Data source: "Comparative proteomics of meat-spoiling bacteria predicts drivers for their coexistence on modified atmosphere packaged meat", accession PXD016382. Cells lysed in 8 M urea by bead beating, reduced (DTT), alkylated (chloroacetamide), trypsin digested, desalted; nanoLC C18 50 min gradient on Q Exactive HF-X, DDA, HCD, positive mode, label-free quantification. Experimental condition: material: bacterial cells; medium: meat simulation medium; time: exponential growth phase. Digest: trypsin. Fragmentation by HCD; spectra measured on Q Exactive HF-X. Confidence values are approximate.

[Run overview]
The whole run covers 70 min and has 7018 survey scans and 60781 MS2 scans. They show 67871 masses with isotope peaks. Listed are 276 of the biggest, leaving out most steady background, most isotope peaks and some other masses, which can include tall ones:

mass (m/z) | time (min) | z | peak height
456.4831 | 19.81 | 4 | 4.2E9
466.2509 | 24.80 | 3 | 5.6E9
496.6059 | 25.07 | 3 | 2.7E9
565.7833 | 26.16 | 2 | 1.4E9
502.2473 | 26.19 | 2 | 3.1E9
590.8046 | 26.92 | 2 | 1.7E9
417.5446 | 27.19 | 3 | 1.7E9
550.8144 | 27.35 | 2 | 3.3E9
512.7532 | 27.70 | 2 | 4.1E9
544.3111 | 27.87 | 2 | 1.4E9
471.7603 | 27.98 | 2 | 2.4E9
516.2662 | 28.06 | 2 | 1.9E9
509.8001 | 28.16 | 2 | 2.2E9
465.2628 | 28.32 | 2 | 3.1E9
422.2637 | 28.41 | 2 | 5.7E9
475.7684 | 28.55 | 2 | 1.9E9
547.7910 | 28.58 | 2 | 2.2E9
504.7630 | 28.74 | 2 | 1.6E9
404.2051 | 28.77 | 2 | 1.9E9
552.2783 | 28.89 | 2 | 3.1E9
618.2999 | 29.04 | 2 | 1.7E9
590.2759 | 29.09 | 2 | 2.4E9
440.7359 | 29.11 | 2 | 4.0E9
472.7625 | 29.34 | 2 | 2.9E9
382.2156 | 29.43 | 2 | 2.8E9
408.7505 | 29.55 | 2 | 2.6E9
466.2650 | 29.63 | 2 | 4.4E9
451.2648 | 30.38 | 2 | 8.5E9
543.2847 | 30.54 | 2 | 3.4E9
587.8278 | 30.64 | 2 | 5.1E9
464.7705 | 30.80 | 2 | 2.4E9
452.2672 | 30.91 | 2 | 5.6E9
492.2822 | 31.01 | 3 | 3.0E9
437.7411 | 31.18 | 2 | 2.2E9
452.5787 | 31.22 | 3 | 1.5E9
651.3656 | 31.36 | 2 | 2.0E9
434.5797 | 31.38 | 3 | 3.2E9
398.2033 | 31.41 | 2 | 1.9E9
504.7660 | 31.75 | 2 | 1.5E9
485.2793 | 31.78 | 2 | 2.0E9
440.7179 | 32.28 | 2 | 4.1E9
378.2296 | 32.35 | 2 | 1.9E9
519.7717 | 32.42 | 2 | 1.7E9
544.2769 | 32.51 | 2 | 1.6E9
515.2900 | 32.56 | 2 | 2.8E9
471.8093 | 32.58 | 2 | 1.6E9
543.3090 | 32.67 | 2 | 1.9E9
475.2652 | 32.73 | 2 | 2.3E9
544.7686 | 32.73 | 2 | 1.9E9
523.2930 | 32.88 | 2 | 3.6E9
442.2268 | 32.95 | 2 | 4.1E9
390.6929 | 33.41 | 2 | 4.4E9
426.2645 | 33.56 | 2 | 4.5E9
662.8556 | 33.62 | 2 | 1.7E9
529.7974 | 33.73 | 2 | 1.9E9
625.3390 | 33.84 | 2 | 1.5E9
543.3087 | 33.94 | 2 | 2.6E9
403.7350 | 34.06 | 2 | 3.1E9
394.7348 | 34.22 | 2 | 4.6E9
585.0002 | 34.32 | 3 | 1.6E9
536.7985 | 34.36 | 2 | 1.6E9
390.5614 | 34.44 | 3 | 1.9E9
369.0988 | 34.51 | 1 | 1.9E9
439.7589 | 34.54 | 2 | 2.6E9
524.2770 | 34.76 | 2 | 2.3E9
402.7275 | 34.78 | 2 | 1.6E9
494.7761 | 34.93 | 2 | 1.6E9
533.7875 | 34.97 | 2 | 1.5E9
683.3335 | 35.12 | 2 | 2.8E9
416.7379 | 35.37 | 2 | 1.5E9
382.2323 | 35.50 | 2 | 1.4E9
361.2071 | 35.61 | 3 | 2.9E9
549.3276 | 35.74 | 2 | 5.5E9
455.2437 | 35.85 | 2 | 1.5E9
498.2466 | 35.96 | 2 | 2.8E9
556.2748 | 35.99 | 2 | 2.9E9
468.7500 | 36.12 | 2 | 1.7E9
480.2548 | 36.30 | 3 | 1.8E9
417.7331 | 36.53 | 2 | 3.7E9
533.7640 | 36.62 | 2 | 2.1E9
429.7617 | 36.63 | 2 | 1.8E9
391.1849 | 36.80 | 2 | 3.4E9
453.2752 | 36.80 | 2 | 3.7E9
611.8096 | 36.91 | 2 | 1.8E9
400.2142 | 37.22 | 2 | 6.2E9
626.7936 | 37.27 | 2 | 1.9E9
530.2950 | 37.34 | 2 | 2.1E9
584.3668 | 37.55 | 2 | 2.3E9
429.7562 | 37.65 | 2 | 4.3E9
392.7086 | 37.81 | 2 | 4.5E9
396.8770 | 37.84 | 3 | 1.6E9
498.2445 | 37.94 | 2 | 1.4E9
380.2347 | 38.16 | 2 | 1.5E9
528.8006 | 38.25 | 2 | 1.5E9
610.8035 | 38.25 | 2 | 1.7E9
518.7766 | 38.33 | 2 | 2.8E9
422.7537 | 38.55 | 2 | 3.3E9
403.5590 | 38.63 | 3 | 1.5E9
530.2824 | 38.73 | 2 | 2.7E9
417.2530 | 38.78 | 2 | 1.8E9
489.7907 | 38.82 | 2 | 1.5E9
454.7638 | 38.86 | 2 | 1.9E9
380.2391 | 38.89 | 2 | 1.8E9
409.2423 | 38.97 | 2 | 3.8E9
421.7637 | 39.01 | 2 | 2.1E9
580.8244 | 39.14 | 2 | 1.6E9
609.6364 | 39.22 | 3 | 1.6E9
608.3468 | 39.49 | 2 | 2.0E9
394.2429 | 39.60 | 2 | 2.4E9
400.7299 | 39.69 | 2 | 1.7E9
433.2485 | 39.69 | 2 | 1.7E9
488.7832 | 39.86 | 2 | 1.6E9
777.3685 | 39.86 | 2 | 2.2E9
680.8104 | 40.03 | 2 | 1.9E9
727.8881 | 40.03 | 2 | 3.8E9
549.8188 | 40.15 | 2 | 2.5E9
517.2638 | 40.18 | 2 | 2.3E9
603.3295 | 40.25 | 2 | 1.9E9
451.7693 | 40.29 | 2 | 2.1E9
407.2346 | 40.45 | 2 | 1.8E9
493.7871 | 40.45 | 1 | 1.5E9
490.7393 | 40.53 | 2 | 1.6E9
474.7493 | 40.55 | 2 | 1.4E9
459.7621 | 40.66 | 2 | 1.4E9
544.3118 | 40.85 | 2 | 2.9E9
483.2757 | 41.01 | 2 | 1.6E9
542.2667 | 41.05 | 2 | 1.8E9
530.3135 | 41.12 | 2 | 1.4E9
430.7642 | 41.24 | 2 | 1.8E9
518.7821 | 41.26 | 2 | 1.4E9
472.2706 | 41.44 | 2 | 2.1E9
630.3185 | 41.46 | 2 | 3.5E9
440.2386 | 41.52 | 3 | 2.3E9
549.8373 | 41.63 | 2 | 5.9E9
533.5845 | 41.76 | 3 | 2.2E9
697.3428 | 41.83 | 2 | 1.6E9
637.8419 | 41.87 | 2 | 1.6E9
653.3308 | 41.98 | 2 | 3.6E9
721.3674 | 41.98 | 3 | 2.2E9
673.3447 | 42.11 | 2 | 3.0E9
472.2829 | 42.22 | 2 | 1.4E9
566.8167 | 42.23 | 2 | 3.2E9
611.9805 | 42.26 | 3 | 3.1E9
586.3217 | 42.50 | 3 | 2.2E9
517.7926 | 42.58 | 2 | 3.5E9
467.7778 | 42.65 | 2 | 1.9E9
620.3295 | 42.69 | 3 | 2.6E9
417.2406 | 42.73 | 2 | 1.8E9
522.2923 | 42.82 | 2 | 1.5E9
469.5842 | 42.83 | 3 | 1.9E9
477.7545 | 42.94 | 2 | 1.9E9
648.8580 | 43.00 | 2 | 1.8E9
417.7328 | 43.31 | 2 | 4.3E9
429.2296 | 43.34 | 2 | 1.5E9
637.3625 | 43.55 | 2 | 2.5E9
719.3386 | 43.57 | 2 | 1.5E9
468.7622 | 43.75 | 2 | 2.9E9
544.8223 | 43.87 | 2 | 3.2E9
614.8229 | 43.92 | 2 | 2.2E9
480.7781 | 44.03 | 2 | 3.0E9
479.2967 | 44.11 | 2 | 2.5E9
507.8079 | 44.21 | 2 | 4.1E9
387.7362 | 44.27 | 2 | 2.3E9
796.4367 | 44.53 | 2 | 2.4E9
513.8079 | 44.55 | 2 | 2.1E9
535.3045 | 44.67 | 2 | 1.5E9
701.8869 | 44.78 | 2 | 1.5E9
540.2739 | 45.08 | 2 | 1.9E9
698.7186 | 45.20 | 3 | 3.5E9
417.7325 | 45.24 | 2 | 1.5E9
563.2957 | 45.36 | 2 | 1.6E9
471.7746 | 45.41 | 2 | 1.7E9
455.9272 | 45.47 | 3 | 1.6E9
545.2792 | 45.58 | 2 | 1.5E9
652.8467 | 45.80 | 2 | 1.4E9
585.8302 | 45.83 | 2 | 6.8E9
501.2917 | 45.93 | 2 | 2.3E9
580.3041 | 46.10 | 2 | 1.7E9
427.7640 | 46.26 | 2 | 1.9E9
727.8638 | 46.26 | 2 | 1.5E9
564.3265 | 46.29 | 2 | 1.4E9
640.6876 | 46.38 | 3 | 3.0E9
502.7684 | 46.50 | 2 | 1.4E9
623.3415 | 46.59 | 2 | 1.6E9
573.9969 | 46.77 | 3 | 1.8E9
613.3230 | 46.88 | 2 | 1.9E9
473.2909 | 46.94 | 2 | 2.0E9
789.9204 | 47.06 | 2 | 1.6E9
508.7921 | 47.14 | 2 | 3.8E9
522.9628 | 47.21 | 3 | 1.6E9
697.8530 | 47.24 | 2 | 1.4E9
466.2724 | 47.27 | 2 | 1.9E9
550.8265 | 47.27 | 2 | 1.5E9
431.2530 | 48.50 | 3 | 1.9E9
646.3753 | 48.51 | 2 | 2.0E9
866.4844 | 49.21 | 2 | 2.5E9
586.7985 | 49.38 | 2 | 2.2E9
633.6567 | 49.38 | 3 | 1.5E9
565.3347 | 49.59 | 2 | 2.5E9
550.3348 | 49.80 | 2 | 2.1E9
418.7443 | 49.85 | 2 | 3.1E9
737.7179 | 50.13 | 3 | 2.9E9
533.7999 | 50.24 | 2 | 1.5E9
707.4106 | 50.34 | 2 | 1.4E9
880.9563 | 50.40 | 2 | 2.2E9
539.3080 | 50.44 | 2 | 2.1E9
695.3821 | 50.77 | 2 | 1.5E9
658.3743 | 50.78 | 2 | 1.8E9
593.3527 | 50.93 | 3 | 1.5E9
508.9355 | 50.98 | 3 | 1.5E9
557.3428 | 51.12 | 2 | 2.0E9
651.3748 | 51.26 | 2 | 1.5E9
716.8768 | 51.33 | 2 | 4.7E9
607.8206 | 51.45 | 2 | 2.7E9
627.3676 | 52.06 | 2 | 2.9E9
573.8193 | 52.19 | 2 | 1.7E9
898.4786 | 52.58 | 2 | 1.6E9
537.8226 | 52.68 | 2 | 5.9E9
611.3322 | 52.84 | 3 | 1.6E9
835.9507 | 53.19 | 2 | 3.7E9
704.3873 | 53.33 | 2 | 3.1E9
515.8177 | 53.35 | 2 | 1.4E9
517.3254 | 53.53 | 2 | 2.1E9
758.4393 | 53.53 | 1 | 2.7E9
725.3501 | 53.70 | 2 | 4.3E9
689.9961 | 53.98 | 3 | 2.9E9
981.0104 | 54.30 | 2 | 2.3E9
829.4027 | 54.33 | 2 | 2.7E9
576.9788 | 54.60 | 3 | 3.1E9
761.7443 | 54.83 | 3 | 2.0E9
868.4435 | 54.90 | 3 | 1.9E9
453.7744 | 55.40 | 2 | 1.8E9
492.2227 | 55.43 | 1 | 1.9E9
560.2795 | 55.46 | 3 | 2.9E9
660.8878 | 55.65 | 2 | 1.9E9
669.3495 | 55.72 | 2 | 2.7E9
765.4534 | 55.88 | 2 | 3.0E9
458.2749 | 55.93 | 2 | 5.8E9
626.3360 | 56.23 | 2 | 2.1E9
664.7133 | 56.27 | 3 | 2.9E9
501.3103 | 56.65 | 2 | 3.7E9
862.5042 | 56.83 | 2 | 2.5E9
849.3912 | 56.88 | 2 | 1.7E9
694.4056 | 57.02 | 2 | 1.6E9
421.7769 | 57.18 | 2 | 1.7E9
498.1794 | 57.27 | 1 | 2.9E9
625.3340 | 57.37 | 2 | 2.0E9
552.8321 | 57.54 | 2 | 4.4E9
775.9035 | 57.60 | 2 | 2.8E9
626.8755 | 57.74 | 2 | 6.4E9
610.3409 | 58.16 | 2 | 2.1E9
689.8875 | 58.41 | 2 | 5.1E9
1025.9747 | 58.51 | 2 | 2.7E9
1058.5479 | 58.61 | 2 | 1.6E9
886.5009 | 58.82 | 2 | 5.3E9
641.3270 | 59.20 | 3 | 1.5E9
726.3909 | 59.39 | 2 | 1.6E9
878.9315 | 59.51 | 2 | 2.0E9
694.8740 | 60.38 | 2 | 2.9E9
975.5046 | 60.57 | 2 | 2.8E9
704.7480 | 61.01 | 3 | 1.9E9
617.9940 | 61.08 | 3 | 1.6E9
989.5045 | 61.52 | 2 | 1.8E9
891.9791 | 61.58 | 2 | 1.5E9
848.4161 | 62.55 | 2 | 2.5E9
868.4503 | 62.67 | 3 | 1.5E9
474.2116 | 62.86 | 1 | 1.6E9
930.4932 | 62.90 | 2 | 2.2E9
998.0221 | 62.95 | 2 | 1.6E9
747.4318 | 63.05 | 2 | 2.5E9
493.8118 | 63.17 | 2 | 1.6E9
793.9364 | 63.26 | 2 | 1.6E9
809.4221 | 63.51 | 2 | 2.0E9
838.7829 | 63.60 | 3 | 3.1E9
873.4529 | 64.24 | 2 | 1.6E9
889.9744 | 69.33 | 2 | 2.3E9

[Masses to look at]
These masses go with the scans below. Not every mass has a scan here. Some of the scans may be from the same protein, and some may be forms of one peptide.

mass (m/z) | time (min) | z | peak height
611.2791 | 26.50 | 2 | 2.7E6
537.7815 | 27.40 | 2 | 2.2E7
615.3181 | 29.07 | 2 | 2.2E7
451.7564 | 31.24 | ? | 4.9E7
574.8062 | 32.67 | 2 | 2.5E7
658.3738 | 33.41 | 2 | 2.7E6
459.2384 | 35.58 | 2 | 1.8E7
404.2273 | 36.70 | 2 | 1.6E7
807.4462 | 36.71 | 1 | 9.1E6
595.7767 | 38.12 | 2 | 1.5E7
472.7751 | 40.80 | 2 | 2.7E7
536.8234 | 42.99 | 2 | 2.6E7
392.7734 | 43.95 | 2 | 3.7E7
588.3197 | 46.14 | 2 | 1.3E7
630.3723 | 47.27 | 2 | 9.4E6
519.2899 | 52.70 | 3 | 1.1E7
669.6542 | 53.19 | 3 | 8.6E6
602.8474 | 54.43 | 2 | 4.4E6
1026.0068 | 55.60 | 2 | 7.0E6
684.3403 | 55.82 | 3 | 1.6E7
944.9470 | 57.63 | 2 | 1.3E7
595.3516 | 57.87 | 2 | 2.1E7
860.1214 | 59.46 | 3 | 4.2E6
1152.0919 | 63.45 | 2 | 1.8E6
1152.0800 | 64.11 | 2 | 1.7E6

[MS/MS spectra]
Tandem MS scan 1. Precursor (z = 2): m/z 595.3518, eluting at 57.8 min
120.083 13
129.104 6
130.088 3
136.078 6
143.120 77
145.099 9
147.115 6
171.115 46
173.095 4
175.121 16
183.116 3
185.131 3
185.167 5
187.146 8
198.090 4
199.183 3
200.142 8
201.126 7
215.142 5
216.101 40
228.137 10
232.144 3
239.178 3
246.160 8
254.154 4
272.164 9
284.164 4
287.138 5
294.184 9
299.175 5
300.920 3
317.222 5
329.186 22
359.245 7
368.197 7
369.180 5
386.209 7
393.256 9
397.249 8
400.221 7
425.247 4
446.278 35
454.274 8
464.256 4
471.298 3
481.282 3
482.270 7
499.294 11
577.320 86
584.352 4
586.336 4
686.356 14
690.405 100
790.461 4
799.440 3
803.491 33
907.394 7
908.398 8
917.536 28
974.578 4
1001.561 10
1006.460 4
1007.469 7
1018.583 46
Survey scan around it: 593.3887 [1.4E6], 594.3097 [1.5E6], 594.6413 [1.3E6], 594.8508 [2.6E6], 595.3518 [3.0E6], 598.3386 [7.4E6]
Fragment assignments: 175.121: y1 | 246.160: y2 | 359.245: y3 | 446.278: y4 | 577.320: y5 | 690.405: y6 | 803.491: y7 | 917.536: y8 | 1018.583: y9 | 171.115: b2 | 272.164: b3 | 386.209: b4 | 499.294: b5 | 1001.561: y9-NH3 | 254.154: b3-H2O | 368.197: b4-H2O | 369.180: b4-NH3 | 481.282: b5-H2O | 482.270: b5-NH3 | 143.120: a2 | 471.298: a5 | 586.336: parent-NH3²⁺ | 183.116: internal VT-H2O | 185.131: internal IA | 198.090: internal TN-H2O | 200.142: internal NL-CO | 201.126: internal VT | 216.101: internal TN | 228.137: internal NL | 329.186: internal TNL
First choice: AVTNLLMSIAR isolated at M+1 - 99%
Source protein: DNA ligase (ligA, A0AB35G0Y7)

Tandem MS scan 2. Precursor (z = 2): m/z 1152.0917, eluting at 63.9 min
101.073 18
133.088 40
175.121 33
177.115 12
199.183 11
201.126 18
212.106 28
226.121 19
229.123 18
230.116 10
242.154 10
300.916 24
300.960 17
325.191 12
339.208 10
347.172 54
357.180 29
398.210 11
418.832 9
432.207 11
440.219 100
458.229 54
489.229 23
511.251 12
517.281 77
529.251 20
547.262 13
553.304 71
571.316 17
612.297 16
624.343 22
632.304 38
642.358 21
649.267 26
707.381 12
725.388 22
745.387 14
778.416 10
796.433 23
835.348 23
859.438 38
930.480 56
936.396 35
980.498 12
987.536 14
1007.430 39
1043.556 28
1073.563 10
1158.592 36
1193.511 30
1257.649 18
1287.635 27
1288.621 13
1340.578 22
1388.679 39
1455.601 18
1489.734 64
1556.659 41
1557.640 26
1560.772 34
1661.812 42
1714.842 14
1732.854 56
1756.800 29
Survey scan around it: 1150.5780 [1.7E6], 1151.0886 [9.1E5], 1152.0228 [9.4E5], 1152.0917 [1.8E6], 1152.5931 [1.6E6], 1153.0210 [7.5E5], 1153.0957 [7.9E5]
Fragment assignments: 175.121: y1 | 347.172: y3 | 517.281: y5 | 632.304: y6 | 745.387: y7 | 859.438: y8 | 930.480: y9 | 1043.556: y10 | 1158.592: y11 | 1287.635: y12 | 1388.679: y13 | 1489.734: y14 | 1560.772: y15 | 1661.812: y16 | 1732.854: y17 | 229.123: b2 | 357.180: b3 | 458.229: b4 | 571.316: b5 | 642.358: b6 | 1714.842: y17-H2O | 440.219: b4-H2O | 553.304: b5-H2O | 624.343: b6-H2O | 725.388: b7-H2O | 796.433: b8-H2O | 201.126: a2 | 212.106: internal QT-H2O | 230.116: internal QT | 242.154: internal LQ | 101.073: Imm-Q
First choice: DLQTIATATTEDIANIDGIGDR - 99%
Source protein: DNA ligase (ligA, A0AB35G0Y7)

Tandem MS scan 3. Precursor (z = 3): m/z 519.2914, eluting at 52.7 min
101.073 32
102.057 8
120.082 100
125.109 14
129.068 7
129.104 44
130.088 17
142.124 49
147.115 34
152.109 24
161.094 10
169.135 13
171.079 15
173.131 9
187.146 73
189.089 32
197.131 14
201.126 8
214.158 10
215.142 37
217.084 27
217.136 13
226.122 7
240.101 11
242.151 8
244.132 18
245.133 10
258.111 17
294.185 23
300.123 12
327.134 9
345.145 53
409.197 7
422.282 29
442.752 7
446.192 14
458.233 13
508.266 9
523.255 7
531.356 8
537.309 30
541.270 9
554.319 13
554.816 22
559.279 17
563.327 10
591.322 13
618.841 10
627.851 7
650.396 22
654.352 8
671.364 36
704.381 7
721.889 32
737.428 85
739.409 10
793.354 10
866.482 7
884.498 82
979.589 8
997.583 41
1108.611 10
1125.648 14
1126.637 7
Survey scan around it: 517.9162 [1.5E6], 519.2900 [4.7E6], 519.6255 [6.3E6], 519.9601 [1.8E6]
Fragment assignments: 147.115: y1 | 294.185: y2 | 422.282: y3 | 537.309: y4 | 650.396: y5 | 737.428: y6 | 884.498: y7 | 442.752: y7²⁺ | 997.583: y8 | 1125.648: y9 | 563.327: y9²⁺ | 627.851: y10²⁺ | 671.364: y11²⁺ | 721.889: y12²⁺ | 215.142: b2 | 559.279: b5 | 129.104: y1-H2O | 130.088: y1-NH3 | 866.482: y7-H2O | 1108.611: y9-NH3 | 554.319: y9-H2O²⁺ | 554.816: y9-NH3²⁺ | 618.841: y10-H2O²⁺ | 197.131: b2-H2O | 541.270: b5-H2O | 654.352: b6-H2O | 187.146: a2 | 161.094: internal TS-CO | 171.079: internal TS-H2O | 173.131: internal SL-CO | 189.089: internal TS | 201.126: internal SL | 214.158: internal QL-CO | 217.084: internal SE | 240.101: internal EQ-H2O | 242.151: internal QL | 244.132: internal DK | 258.111: internal EQ | 327.134: internal SEQ-H2O | 345.145: internal SEQ | 446.192: internal TSEQ | 458.233: internal SEQL | 101.073: Imm-Q | 102.057: Imm-E | 120.082: Imm-F
First choice: LTSEQLFSLDKFK - 99%
Source protein: DNA ligase (ligA, A0AB35G0Y7)

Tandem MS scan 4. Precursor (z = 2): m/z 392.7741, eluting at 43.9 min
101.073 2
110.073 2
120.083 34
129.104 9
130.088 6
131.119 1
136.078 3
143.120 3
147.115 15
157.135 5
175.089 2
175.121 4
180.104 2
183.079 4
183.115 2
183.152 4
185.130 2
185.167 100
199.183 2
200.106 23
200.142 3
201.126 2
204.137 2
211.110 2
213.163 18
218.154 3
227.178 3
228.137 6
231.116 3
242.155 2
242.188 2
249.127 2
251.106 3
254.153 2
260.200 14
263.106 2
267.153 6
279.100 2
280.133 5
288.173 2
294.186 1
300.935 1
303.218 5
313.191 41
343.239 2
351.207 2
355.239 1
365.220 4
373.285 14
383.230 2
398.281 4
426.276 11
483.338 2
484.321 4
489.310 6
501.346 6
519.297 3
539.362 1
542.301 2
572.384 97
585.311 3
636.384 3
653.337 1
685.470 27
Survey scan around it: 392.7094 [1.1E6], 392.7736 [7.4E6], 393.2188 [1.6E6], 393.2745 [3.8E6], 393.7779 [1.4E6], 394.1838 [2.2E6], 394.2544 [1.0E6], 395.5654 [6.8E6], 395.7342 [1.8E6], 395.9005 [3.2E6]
Fragment assignments: 147.115: y1 | 260.200: y2 | 373.285: y3 | 501.346: y4 | 572.384: y5 | 685.470: y6 | 343.239: y6²⁺ | 213.163: b2 | 129.104: y1-H2O | 130.088: y1-NH3 | 242.188: y2-H2O | 483.338: y4-H2O | 484.321: y4-NH3 | 185.167: a2 | 157.135: internal IA-CO | 185.130: internal IA | 199.183: internal LL-CO | 200.106: internal AQ | 227.178: internal LL | 242.155: internal QL | 313.191: internal IAQ | 355.239: internal QLL | 426.276: internal IAQL | 101.073: Imm-Q
First choice: VIAQLLK - 99%
Source protein: DNA ligase (ligA, A0AB35G0Y7)

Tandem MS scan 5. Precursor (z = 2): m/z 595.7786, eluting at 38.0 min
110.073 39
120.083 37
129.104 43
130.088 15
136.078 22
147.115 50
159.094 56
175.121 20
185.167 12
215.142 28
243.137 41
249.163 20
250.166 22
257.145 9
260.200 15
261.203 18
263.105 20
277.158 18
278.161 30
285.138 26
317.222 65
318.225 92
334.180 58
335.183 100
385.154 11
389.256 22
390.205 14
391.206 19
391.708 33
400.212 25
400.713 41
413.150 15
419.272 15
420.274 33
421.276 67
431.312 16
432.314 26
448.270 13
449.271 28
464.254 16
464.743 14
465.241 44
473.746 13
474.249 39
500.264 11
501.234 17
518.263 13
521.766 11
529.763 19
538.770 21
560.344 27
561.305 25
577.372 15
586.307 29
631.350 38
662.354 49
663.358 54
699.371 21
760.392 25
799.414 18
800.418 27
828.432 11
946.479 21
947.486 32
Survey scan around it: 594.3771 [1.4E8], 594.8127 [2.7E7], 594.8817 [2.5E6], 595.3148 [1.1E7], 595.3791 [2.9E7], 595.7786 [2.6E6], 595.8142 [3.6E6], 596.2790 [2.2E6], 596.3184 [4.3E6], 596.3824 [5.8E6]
Fragment assignments: 147.115: y1 | 390.205: y3 | 518.263: y4 | 631.350: y5 | 760.392: y6 | 946.479: y7 | 473.746: y7²⁺ | 129.104: y1-H2O | 130.088: y1-NH3 | 501.234: y4-NH3 | 413.150: b3-H2O | 159.094: Imm-W
First choice: EDWELQQDK - 90%
Source protein: DUF2130 domain-containing protein (KII88_09170, A0AB35G1K9)
Another precursor seems to contribute: IEFHTGDTLR, charge 2, m/z 594.81; its peaks: 175.121: y1 | 243.137: b2 | 389.256: y3 | 561.305: y5 | 662.354: y6 | 799.414: y7

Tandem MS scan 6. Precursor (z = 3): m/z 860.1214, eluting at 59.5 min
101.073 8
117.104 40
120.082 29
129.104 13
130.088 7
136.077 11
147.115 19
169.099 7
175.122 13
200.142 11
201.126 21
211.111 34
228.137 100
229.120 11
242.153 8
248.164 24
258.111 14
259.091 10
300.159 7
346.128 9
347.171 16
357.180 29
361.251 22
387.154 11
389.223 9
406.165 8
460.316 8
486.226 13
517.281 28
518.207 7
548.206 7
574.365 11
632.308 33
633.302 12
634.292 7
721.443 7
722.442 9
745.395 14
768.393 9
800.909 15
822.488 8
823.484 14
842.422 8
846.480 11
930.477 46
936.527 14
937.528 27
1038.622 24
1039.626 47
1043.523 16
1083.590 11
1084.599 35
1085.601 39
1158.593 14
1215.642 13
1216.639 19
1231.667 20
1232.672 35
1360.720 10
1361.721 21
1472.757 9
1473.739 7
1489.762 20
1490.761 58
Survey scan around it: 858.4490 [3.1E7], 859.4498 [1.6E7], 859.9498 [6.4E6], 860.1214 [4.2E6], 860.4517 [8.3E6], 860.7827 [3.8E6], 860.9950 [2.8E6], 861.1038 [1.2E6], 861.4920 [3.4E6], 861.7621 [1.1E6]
Relative to scan 2, this peptide measures about 275.17 Da heavier. Shared peaks include that scan's y1, y3, y5, y6, y7, y9 and y11. Moved by the same mass: scan 2's b5 to 846.480 (b7 here).
Fragment assignments: 175.122: y1 | 347.171: y3 | 517.281: y5 | 632.308: y6 | 745.395: y7 | 930.477: y9 | 1158.593: y11 | 846.480: b7 | 768.393: b14²⁺ | 101.073: Imm-Q | 120.082: Imm-F
First choice: FKDLQTIATATTEDIANIDGIGDR - 90%
Source protein: DNA ligase (ligA, A0AB35G0Y7)

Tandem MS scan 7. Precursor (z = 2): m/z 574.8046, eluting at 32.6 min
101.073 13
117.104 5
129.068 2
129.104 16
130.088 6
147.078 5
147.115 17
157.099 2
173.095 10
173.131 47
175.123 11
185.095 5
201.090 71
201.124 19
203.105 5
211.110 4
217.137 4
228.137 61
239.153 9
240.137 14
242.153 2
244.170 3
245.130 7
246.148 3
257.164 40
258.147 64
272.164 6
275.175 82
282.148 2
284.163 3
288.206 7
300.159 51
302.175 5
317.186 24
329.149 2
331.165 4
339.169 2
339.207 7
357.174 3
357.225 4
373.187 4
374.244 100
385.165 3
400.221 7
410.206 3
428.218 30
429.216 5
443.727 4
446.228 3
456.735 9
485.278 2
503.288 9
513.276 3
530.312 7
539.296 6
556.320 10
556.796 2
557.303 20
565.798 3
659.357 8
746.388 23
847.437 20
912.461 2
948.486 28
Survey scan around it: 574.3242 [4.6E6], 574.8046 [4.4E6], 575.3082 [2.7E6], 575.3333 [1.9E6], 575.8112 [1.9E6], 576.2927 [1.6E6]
Fragment assignments: 175.123: y1 | 288.206: y2 | 530.312: y4 | 659.357: y5 | 746.388: y6 | 847.437: y7 | 948.486: y8 | 201.124: b2 | 302.175: b3 | 284.163: b3-H2O | 173.131: a2 | 565.798: parent-H2O²⁺ | 101.073: Imm-Q
First choice: SLTTSENQLR - 99%
Source protein: DUF2130 domain-containing protein (KII88_09170, A0AB35G1K9)

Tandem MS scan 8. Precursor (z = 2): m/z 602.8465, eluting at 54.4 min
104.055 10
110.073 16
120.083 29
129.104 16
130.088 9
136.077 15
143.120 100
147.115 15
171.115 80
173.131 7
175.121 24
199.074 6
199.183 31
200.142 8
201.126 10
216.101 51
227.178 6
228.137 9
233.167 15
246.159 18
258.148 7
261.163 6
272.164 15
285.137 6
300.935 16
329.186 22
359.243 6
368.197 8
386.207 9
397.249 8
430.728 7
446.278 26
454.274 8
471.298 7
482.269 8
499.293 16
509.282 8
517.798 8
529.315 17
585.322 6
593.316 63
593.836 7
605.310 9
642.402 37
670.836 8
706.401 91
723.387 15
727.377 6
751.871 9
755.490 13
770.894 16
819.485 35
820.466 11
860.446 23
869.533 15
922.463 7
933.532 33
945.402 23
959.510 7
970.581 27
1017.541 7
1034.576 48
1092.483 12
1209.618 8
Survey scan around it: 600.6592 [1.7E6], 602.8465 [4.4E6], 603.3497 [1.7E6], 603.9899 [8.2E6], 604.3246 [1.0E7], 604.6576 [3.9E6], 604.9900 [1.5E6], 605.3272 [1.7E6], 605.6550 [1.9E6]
Fragment assignments: 175.121: y1 | 246.159: y2 | 359.243: y3 | 446.278: y4 | 593.316: y5 | 706.401: y6 | 819.485: y7 | 933.532: y8 | 1034.576: y9 | 517.798: y9²⁺ | 171.115: b2 | 272.164: b3 | 386.207: b4 | 499.293: b5 | 529.315: y5-CH4SO | 642.402: y6-CH4SO | 755.490: y7-CH4SO | 869.533: y8-CH4SO | 970.581: y9-CH4SO | 509.282: y9-NH3²⁺ | 368.197: b4-H2O | 482.269: b5-NH3 | 143.120: a2 | 471.298: a5 | 173.131: internal VT-CO | 199.183: internal LL-CO | 200.142: internal NL-CO | 201.126: internal VT | 216.101: internal TN | 227.178: internal LL | 228.137: internal NL | 329.186: internal TNL | 104.055: Imm-M
First choice: AVTNLLM(+15.99)SIAR - 99%
Source protein: DNA ligase (ligA, A0AB35G0Y7)

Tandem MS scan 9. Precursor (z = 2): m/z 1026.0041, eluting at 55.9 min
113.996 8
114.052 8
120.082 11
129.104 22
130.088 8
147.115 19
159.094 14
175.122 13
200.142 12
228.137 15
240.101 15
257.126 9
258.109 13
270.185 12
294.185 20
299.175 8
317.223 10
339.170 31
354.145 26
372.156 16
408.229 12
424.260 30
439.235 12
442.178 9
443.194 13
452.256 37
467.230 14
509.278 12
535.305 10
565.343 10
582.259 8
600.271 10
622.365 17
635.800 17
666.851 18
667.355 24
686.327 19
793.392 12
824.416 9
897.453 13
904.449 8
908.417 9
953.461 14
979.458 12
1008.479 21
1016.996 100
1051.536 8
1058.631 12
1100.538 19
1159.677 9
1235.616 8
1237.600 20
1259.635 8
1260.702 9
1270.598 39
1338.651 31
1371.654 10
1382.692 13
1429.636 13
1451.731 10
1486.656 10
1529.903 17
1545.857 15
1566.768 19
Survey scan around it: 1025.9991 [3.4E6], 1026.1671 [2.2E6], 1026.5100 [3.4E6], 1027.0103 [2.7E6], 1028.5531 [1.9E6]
Fragment assignments: 147.115: y1 | 294.185: y2 | 408.229: y3 | 509.278: y4 | 622.365: y5 | 824.416: y7 | 953.461: y8 | 1100.538: y9 | 1237.600: y10 | 1338.651: y11 | 1451.731: y12 | 1566.768: y13 | 897.453: y15²⁺ | 258.109: b2 | 372.156: b3 | 600.271: b5 | 1429.636: b12 | 129.104: y1-H2O | 130.088: y1-NH3 | 240.101: b2-H2O | 354.145: b3-H2O | 467.230: b4-H2O | 582.259: b5-H2O | 1016.996: parent-H2O²⁺ | 200.142: internal NI-CO | 228.137: internal NI | 120.082: Imm-F
First choice: EQNIDITHFESDLTNFK - 99%
Source protein: DUF2130 domain-containing protein (KII88_09170, A0AB35G1K9)

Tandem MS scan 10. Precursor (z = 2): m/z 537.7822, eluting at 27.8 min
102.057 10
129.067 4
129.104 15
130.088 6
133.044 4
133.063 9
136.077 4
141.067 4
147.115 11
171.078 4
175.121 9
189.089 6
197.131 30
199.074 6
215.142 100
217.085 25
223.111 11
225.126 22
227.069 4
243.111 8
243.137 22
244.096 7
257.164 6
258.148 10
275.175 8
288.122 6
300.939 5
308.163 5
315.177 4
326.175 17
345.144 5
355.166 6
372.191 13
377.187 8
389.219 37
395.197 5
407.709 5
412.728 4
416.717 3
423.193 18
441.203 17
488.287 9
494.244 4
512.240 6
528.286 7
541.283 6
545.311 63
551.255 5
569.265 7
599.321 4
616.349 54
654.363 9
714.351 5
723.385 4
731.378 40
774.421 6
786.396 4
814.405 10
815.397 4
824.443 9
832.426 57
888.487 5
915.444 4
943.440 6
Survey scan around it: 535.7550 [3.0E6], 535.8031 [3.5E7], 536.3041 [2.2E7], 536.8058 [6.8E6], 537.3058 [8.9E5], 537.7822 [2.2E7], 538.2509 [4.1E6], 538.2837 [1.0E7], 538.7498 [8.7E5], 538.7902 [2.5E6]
Fragment assignments: 147.115: y1 | 275.175: y2 | 389.219: y3 | 488.287: y4 | 545.311: y5 | 616.349: y6 | 731.378: y7 | 832.426: y8 | 416.717: y8²⁺ | 243.137: b2 | 129.104: y1-H2O | 130.088: y1-NH3 | 257.164: y2-H2O | 258.148: y2-NH3 | 372.191: y3-NH3 | 528.286: y5-NH3 | 599.321: y6-NH3 | 714.351: y7-NH3 | 815.397: y8-NH3 | 407.709: y8-H2O²⁺ | 225.126: b2-H2O | 326.175: b3-H2O | 441.203: b4-H2O | 512.240: b5-H2O | 569.265: b6-H2O | 102.057: a1 | 215.142: a2 | 129.067: internal AG | 189.089: internal TD-CO | 199.074: internal TD-H2O | 217.085: internal TD | 243.111: internal NQ | 244.096: internal DAG | 288.122: internal TDA | 345.144: internal TDAG
First choice: ELTDAGVNQK - 99%
Source protein: DNA ligase (ligA, A0AB35G0Y7)

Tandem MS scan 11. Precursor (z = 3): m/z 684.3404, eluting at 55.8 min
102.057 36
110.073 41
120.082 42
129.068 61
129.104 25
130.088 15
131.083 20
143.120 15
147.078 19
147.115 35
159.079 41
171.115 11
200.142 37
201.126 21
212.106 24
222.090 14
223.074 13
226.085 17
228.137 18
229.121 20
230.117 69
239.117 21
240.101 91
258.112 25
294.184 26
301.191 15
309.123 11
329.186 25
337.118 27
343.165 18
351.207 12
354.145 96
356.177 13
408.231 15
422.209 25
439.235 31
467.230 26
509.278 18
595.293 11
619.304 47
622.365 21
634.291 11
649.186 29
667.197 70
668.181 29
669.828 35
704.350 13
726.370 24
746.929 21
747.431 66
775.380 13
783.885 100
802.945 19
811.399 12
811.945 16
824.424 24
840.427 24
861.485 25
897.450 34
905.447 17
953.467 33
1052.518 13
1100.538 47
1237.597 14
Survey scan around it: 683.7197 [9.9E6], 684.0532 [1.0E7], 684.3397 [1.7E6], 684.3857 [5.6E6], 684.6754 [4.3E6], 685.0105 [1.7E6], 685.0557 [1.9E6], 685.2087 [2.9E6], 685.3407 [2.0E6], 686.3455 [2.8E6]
Same neutral mass as scan 9, in a different charge state and at about the same time. The peaks in common include that scan's y3, y4, y5, y7, y8, y9, y10 and y15²⁺.
Fragment assignments: 147.115: y1 | 294.184: y2 | 408.231: y3 | 509.278: y4 | 622.365: y5 | 824.424: y7 | 953.467: y8 | 1100.538: y9 | 1237.597: y10 | 619.304: y10²⁺ | 669.828: y11²⁺ | 726.370: y12²⁺ | 783.885: y13²⁺ | 840.427: y14²⁺ | 897.450: y15²⁺ | 258.112: b2 | 129.104: y1-H2O | 130.088: y1-NH3 | 240.101: b2-H2O | 354.145: b3-H2O | 467.230: b4-H2O | 102.057: a1 | 230.117: a2 | 200.142: internal NI-CO | 201.126: internal ID-CO | 228.137: internal NI | 229.121: internal ID | 239.117: internal TH | 329.186: internal LTN | 343.165: internal NID | 110.073: Imm-H | 120.082: Imm-F
First choice: EQNIDITHFESDLTNFK - 99%
Source protein: DUF2130 domain-containing protein (KII88_09170, A0AB35G1K9)

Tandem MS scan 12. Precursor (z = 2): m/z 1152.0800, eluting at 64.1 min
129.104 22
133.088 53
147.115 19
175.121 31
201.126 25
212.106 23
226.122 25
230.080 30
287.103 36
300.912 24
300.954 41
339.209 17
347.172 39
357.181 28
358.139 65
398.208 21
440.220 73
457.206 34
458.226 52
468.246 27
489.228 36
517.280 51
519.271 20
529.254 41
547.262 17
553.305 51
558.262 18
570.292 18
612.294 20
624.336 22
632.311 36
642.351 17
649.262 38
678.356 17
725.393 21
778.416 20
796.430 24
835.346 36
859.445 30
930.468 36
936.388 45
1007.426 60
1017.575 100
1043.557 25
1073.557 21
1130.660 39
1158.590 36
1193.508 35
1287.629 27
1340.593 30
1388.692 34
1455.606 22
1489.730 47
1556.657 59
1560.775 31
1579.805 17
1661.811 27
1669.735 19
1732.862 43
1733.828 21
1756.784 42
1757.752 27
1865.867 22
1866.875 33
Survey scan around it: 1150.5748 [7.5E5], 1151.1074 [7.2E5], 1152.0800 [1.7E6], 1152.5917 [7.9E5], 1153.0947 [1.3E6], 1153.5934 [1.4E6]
Same precursor as scan 2 and at about the same time. The peaks in common include scan 2's y10, y11, y12, y13, y14, y15, y16 and y17.
Fragment assignments: 175.121: y1 | 347.172: y3 | 517.280: y5 | 632.311: y6 | 859.445: y8 | 930.468: y9 | 1043.557: y10 | 1158.590: y11 | 1287.629: y12 | 1388.692: y13 | 1489.730: y14 | 1560.775: y15 | 1661.811: y16 | 1732.862: y17 | 357.181: b3 | 458.226: b4 | 642.351: b6 | 440.220: b4-H2O | 553.305: b5-H2O | 624.336: b6-H2O | 725.393: b7-H2O | 796.430: b8-H2O | 201.126: a2
First choice: DLQTIATATTEDIANIDGIGDR - 90%
Source protein: DNA ligase (ligA, A0AB35G0Y7)

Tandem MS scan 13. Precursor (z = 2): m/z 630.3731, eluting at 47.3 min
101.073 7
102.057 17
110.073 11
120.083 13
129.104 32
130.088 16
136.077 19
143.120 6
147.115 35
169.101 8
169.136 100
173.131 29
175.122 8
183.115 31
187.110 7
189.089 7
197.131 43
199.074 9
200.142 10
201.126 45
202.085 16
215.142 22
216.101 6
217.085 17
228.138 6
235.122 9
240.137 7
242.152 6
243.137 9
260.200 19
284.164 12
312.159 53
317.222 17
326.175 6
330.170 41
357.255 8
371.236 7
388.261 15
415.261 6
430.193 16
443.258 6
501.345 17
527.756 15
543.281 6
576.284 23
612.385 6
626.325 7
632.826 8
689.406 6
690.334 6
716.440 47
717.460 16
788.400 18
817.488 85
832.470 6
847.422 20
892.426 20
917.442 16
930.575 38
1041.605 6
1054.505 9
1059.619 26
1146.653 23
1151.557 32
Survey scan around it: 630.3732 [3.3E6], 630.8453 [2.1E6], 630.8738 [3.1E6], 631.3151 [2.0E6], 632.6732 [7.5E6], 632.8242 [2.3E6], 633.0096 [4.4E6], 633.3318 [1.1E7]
Fragment assignments: 147.115: y1 | 260.200: y2 | 388.261: y3 | 501.345: y4 | 716.440: y6 | 817.488: y7 | 930.575: y8 | 1059.619: y9 | 1146.653: y10 | 201.126: b2 | 330.170: b3 | 443.258: b4 | 129.104: y1-H2O | 130.088: y1-NH3 | 371.236: y3-NH3 | 612.385: y5-NH3 | 1041.605: y9-H2O | 183.115: b2-H2O | 312.159: b3-H2O | 173.131: a2 | 415.261: a4 | 189.089: internal TS | 197.131: internal LT-H2O | 199.074: internal SE-H2O | 215.142: internal LT | 216.101: internal SQ | 217.085: internal SE | 242.152: internal QL | 243.137: internal EL | 101.073: Imm-Q | 102.057: Imm-E
First choice: LSELTSQLQLK - 99%
Source protein: DUF2130 domain-containing protein (KII88_09170, A0AB35G1K9)

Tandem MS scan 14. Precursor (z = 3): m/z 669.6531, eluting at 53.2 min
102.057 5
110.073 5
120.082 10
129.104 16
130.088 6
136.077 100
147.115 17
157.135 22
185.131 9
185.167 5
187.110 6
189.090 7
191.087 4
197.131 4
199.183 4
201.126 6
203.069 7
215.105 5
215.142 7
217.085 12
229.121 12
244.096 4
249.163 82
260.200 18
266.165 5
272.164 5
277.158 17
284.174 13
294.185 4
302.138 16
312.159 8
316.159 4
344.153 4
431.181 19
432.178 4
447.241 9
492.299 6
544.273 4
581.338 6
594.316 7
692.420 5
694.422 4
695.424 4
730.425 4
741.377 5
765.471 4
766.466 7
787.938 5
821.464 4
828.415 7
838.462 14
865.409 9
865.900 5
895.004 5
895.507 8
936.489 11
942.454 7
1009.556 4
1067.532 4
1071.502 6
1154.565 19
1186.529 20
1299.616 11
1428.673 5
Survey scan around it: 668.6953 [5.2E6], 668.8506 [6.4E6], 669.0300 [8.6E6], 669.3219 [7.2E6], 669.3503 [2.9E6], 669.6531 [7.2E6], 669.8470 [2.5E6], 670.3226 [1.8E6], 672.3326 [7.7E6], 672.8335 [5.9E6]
Fragment assignments: 147.115: y1 | 284.174: y2 | 447.241: y3 | 594.316: y4 | 741.377: y5 | 828.415: y6 | 942.454: y7 | 1071.502: y8 | 1186.529: y9 | 1299.616: y10 | 277.158: b2 | 129.104: y1-H2O | 130.088: y1-NH3 | 266.165: y2-H2O | 249.163: a2 | 187.110: internal DV-CO | 201.126: internal LS | 203.069: internal SD | 215.105: internal DV | 229.121: internal VE | 244.096: internal EN | 302.138: internal SDV | 431.181: internal SDVE | 102.057: Imm-E | 110.073: Imm-H | 120.082: Imm-F | 136.077: Imm-Y
First choice: YLSDVEIDENSFFYHK isolated at M+1 - 99%
Source protein: DNA ligase (ligA, A0AB35G0Y7)

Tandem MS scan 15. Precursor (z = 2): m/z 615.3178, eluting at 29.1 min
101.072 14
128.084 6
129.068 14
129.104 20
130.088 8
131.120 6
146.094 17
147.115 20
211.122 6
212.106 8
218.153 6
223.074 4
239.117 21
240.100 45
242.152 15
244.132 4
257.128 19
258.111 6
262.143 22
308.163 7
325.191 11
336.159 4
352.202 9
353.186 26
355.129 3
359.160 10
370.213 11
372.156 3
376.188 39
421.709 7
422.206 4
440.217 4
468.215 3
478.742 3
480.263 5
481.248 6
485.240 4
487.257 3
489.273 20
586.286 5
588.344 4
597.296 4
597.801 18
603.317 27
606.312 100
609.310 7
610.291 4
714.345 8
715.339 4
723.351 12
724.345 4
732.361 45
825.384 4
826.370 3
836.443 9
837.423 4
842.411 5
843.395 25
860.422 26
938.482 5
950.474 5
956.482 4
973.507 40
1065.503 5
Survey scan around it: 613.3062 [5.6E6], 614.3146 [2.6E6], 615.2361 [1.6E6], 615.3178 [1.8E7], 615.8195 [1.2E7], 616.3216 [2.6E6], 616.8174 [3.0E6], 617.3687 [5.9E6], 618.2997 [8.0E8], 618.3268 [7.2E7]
Fragment assignments: 147.115: y1 | 262.143: y2 | 376.188: y3 | 489.273: y4 | 603.317: y5 | 732.361: y6 | 860.422: y7 | 973.507: y8 | 487.257: y8²⁺ | 257.128: b2 | 370.213: b3 | 129.104: y1-H2O | 130.088: y1-NH3 | 244.132: y2-H2O | 359.160: y3-NH3 | 586.286: y5-NH3 | 714.345: y6-H2O | 715.339: y6-NH3 | 842.411: y7-H2O | 843.395: y7-NH3 | 421.709: y7-H2O²⁺ | 422.206: y7-NH3²⁺ | 956.482: y8-NH3 | 478.742: y8-NH3²⁺ | 239.117: b2-H2O | 240.100: b2-NH3 | 352.202: b3-H2O | 353.186: b3-NH3 | 480.263: b4-H2O | 481.248: b4-NH3 | 609.310: b5-H2O | 610.291: b5-NH3 | 723.351: b6-H2O | 836.443: b7-H2O | 837.423: b7-NH3 | 950.474: b8-H2O | 1065.503: b9-H2O | 101.072: a1 | 606.312: parent-H2O²⁺ | 242.152: internal QL | 258.111: internal QE | 372.156: internal QEN | 485.240: internal LQEN
First choice: QQLQENINDK - 99%
Source protein: DUF2130 domain-containing protein (KII88_09170, A0AB35G1K9)

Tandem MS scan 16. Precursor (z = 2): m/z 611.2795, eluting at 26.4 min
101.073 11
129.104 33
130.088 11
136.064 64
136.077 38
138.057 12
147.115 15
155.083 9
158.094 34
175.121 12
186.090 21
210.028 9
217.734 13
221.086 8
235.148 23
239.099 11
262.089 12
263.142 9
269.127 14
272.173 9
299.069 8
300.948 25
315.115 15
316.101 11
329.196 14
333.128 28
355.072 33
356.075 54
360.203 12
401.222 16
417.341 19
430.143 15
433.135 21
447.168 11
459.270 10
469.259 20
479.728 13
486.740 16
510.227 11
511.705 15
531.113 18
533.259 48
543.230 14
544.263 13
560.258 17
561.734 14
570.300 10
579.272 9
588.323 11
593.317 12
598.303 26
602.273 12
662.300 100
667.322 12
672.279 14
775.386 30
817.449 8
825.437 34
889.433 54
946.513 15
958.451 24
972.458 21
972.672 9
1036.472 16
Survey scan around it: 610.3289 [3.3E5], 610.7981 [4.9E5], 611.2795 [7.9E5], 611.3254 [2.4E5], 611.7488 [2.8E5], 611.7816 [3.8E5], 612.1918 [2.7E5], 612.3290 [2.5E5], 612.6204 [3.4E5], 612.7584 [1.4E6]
Fragment assignments: 175.121: y1 | 272.173: y2 | 329.196: y3 | 533.259: y5 | 662.300: y6 | 775.386: y7 | 889.433: y8 | 1036.472: y9 | 186.090: b2 | 333.128: b3 | 447.168: b4 | 560.258: b5 | 469.259: y5-CH4SO | 598.303: y6-CH4SO | 825.437: y8-CH4SO | 510.227: y9-NH3²⁺ | 269.127: b3-CH4SO | 315.115: b3-H2O | 316.101: b3-NH3 | 430.143: b4-NH3 | 543.230: b5-NH3 | 672.279: b6-NH3 | 158.094: a2 | 602.273: parent-H2O²⁺ | 262.089: internal GM(+15.99)G
First choice: NAM(+15.99)NIEGM(+15.99)GPR - 99%
Source protein: DNA ligase (ligA, A0AB35G0Y7)

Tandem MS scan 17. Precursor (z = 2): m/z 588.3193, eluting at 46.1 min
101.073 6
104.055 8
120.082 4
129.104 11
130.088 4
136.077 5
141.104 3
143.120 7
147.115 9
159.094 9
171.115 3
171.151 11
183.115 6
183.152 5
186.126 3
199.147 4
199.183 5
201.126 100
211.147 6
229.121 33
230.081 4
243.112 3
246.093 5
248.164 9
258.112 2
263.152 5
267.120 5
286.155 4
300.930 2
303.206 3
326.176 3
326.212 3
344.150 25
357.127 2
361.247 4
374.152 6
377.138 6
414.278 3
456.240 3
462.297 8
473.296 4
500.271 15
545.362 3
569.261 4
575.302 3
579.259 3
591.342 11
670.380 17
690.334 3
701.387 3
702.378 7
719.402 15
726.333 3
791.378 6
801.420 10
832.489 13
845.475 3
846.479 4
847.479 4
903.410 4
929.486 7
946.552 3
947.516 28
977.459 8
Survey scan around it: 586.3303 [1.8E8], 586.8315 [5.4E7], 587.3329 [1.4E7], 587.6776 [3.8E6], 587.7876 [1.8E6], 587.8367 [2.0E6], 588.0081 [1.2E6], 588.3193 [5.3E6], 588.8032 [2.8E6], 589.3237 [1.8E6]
Fragment assignments: 147.115: y1 | 248.164: y2 | 361.247: y3 | 462.297: y4 | 591.342: y5 | 719.402: y6 | 832.489: y7 | 947.516: y8 | 229.121: b2 | 344.150: b3 | 129.104: y1-H2O | 130.088: y1-NH3 | 701.387: y6-H2O | 702.378: y6-NH3 | 201.126: a2 | 258.112: internal QE | 101.073: Imm-Q
First choice: DLDLQETITK - 99%
Source protein: DUF2130 domain-containing protein (KII88_09170, A0AB35G1K9)

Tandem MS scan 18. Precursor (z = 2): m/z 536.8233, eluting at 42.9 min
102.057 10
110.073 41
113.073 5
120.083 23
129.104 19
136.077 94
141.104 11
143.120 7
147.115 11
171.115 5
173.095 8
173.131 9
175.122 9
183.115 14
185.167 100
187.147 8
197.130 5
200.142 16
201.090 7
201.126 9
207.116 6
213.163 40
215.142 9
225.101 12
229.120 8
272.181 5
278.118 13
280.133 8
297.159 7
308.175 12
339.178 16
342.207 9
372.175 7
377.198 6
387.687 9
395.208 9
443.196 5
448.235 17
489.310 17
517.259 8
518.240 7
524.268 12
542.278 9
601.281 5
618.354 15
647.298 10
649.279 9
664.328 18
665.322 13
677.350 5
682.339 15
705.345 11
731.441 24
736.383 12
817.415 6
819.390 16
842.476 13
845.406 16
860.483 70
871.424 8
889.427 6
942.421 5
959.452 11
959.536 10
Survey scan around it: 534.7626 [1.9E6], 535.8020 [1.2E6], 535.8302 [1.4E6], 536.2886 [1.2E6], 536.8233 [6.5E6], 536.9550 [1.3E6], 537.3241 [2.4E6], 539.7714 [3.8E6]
Fragment assignments: 147.115: y1 | 489.310: y4 | 618.354: y5 | 731.441: y6 | 860.483: y7 | 213.163: b2 | 342.207: b3 | 129.104: y1-H2O | 842.476: y7-H2O | 185.167: a2 | 102.057: Imm-E
First choice: IVELETQLK - 99%
Source protein: DUF2130 domain-containing protein (KII88_09170, A0AB35G1K9)

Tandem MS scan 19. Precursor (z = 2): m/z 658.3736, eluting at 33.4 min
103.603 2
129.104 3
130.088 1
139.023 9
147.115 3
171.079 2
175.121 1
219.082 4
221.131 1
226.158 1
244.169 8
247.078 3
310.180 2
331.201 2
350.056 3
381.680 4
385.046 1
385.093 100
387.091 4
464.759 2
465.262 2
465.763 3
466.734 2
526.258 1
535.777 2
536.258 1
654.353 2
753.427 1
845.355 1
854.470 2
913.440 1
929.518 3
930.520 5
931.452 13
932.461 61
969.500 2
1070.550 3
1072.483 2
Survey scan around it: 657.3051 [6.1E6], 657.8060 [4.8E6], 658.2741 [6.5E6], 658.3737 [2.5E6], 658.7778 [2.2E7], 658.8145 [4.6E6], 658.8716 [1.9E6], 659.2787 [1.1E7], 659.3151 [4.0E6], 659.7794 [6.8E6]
Fragment assignments: 147.115: y1 | 1070.550: b10 | 535.777: b10²⁺ | 130.088: y1-NH3
First choice: LANNKLDDVSVK - 60%; or another sequence or form - 40%
Source protein: DUF2130 domain-containing protein (KII88_09170, A0AB35G1K9), if the peptide is right

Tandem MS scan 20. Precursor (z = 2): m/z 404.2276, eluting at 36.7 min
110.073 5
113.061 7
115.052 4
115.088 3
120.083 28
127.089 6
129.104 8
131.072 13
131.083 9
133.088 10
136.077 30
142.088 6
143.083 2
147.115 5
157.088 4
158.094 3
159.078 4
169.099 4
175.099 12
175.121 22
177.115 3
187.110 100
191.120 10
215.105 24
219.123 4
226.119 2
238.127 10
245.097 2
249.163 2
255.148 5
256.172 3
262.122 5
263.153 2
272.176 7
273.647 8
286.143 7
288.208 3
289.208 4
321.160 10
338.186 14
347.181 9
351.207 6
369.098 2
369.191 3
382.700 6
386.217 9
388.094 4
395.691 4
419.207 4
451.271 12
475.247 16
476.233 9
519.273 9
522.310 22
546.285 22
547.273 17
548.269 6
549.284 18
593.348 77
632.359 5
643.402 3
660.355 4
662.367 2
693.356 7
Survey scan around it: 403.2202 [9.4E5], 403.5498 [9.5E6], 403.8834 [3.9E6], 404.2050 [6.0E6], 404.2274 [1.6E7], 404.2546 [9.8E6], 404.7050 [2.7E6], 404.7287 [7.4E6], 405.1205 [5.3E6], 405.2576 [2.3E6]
Fragment assignments: 175.121: y1 | 338.186: y2 | 451.271: y3 | 522.310: y4 | 593.348: y5 | 215.105: b2 | 286.143: b3 | 158.094: y1-NH3 | 321.160: y2-NH3 | 187.110: a2 | 115.088: internal AA-CO | 143.083: internal AA | 136.077: Imm-Y
First choice: DVAAIYR - 99%
Source protein: DNA ligase (ligA, A0AB35G0Y7)

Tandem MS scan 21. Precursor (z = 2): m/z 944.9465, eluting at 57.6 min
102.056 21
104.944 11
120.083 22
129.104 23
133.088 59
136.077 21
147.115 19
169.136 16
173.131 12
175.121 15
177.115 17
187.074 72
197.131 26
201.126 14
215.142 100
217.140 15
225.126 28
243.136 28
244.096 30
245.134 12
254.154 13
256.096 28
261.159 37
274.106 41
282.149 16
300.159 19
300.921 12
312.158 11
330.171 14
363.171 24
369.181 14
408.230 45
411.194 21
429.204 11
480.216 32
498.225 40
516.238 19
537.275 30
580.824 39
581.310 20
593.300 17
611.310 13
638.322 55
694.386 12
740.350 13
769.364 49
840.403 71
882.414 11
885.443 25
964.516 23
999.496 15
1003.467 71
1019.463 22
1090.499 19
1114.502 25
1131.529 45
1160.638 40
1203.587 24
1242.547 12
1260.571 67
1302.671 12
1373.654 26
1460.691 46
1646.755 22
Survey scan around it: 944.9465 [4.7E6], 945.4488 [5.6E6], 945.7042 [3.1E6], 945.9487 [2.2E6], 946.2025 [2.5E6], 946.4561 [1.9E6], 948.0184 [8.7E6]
Fragment assignments: 147.115: y1 | 261.159: y2 | 408.230: y3 | 537.275: y4 | 638.322: y5 | 769.364: y6 | 840.403: y7 | 1003.467: y8 | 1131.529: y9 | 1260.571: y10 | 1373.654: y11 | 1460.691: y12 | 1646.755: y14 | 243.136: b2 | 300.159: b3 | 429.204: b4 | 516.238: b5 | 129.104: y1-H2O | 1114.502: y9-NH3 | 225.126: b2-H2O | 282.149: b3-H2O | 411.194: b4-H2O | 498.225: b5-H2O | 611.310: b6-H2O | 740.350: b7-H2O | 102.056: a1 | 215.142: a2 | 173.131: internal SL-CO | 187.074: internal GE | 201.126: internal SL | 256.096: internal GES-H2O | 274.106: internal GES | 312.158: internal ESL-H2O | 330.171: internal ESL | 363.171: internal QYA | 120.083: Imm-F | 136.077: Imm-Y
First choice: EIGESLEQYAMTEFNK - 99%
Source protein: DUF2130 domain-containing protein (KII88_09170, A0AB35G1K9)

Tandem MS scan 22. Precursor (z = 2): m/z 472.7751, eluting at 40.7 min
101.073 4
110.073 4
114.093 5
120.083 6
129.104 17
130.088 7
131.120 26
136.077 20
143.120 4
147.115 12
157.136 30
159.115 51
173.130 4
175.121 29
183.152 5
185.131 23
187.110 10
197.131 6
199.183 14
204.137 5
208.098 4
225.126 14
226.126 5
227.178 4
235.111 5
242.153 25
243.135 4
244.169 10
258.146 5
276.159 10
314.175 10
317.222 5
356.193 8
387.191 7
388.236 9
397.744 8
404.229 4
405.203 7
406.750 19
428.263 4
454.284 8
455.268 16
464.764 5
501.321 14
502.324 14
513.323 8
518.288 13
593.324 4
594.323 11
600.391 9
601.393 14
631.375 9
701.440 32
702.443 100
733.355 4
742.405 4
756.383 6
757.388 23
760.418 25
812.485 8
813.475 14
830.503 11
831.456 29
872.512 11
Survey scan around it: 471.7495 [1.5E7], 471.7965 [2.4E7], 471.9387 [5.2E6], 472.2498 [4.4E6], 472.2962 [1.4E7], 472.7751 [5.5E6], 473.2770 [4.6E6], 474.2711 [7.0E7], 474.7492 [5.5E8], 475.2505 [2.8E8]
Fragment assignments: 147.115: y1 | 276.159: y2 | 405.203: y3 | 518.288: y4 | 631.375: y5 | 760.418: y6 | 831.456: y7 | 185.131: b2 | 314.175: b3 | 129.104: y1-H2O | 130.088: y1-NH3 | 258.146: y2-H2O | 387.191: y3-H2O | 742.405: y6-H2O | 157.136: a2
First choice: IAEILEEK - 99%
Source protein: DUF2130 domain-containing protein (KII88_09170, A0AB35G1K9)

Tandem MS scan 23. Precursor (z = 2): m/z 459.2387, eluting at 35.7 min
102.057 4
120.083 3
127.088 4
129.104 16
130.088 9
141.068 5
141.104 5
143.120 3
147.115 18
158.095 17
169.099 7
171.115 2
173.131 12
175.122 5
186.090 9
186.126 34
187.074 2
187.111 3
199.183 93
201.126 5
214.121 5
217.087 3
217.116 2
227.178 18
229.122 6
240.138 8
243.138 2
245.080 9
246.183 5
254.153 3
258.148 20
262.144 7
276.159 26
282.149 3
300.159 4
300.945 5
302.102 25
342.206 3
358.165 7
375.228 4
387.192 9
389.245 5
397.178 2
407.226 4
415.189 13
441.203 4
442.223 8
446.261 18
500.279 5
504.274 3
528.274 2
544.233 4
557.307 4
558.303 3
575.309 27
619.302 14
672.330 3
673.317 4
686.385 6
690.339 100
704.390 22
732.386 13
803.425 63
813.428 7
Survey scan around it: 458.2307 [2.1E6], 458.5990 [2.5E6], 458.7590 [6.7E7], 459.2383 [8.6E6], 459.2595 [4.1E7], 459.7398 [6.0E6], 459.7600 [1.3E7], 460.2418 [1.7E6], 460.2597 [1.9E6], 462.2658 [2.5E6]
Fragment assignments: 147.115: y1 | 262.144: y2 | 375.228: y3 | 504.274: y4 | 619.302: y5 | 732.386: y6 | 803.425: y7 | 186.090: b2 | 129.104: y1-H2O | 130.088: y1-NH3 | 282.149: b3-NH3 | 397.178: b4-NH3 | 158.095: a2 | 300.159: internal AID | 358.165: internal IDE | 102.057: Imm-E
First choice: NAIDEIDK - 99%
Source protein: DUF2130 domain-containing protein (KII88_09170, A0AB35G1K9)

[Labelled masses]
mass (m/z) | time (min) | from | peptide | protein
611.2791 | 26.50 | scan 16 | NAM(+15.99)NIEGM(+15.99)GPR | ligA
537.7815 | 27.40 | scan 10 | ELTDAGVNQK | ligA
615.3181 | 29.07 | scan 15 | QQLQENINDK | DUF2130 domain-containing protein (A0AB35G1K9)
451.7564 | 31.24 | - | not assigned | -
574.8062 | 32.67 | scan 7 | SLTTSENQLR | DUF2130 domain-containing protein (A0AB35G1K9)
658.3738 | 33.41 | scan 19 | LANNKLDDVSVK (uncertain) | DUF2130 domain-containing protein (A0AB35G1K9), if the peptide is right
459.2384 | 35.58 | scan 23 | NAIDEIDK | DUF2130 domain-containing protein (A0AB35G1K9)
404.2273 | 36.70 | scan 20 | DVAAIYR | ligA
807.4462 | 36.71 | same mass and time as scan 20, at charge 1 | DVAAIYR | ligA
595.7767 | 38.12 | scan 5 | EDWELQQDK | DUF2130 domain-containing protein (A0AB35G1K9)
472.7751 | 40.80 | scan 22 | IAEILEEK | DUF2130 domain-containing protein (A0AB35G1K9)
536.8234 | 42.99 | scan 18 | IVELETQLK | DUF2130 domain-containing protein (A0AB35G1K9)
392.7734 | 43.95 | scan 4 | VIAQLLK | ligA
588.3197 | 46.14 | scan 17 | DLDLQETITK | DUF2130 domain-containing protein (A0AB35G1K9)
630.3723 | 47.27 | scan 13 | LSELTSQLQLK | DUF2130 domain-containing protein (A0AB35G1K9)
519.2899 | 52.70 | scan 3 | LTSEQLFSLDKFK | ligA
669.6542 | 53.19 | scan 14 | YLSDVEIDENSFFYHK isolated at M+1 | ligA
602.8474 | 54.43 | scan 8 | AVTNLLM(+15.99)SIAR | ligA
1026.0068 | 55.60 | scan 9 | EQNIDITHFESDLTNFK | DUF2130 domain-containing protein (A0AB35G1K9)
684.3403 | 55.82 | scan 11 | EQNIDITHFESDLTNFK | DUF2130 domain-containing protein (A0AB35G1K9)
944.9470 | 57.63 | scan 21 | EIGESLEQYAMTEFNK | DUF2130 domain-containing protein (A0AB35G1K9)
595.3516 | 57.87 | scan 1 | AVTNLLMSIAR isolated at M+1 | ligA
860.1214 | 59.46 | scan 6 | FKDLQTIATATTEDIANIDGIGDR | ligA
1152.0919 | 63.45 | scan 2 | DLQTIATATTEDIANIDGIGDR | ligA
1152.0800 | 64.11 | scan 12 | DLQTIATATTEDIANIDGIGDR | ligA

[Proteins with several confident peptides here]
- Scans 1, 2, 3, 4, 6, 8, 10, 12, 14, 16 and 20: 9 peptides of DNA ligase (ligA, A0AB35G0Y7). These scans cover residues 453-470, 476-495, 498-508, 538-561 and 581-606 of its 681 residues.
- Scans 5, 7, 9, 11, 13, 15, 17, 18, 21, 22 and 23: 10 peptides of DUF2130 domain-containing protein (KII88_09170, A0AB35G1K9). These scans cover residues 43-50, 56-64, 79-88, 92-100, 118-127, 172-182, 222-237, 373-389, 405-412 and 423-432 of its 466 residues. Scan 19 may belong here too.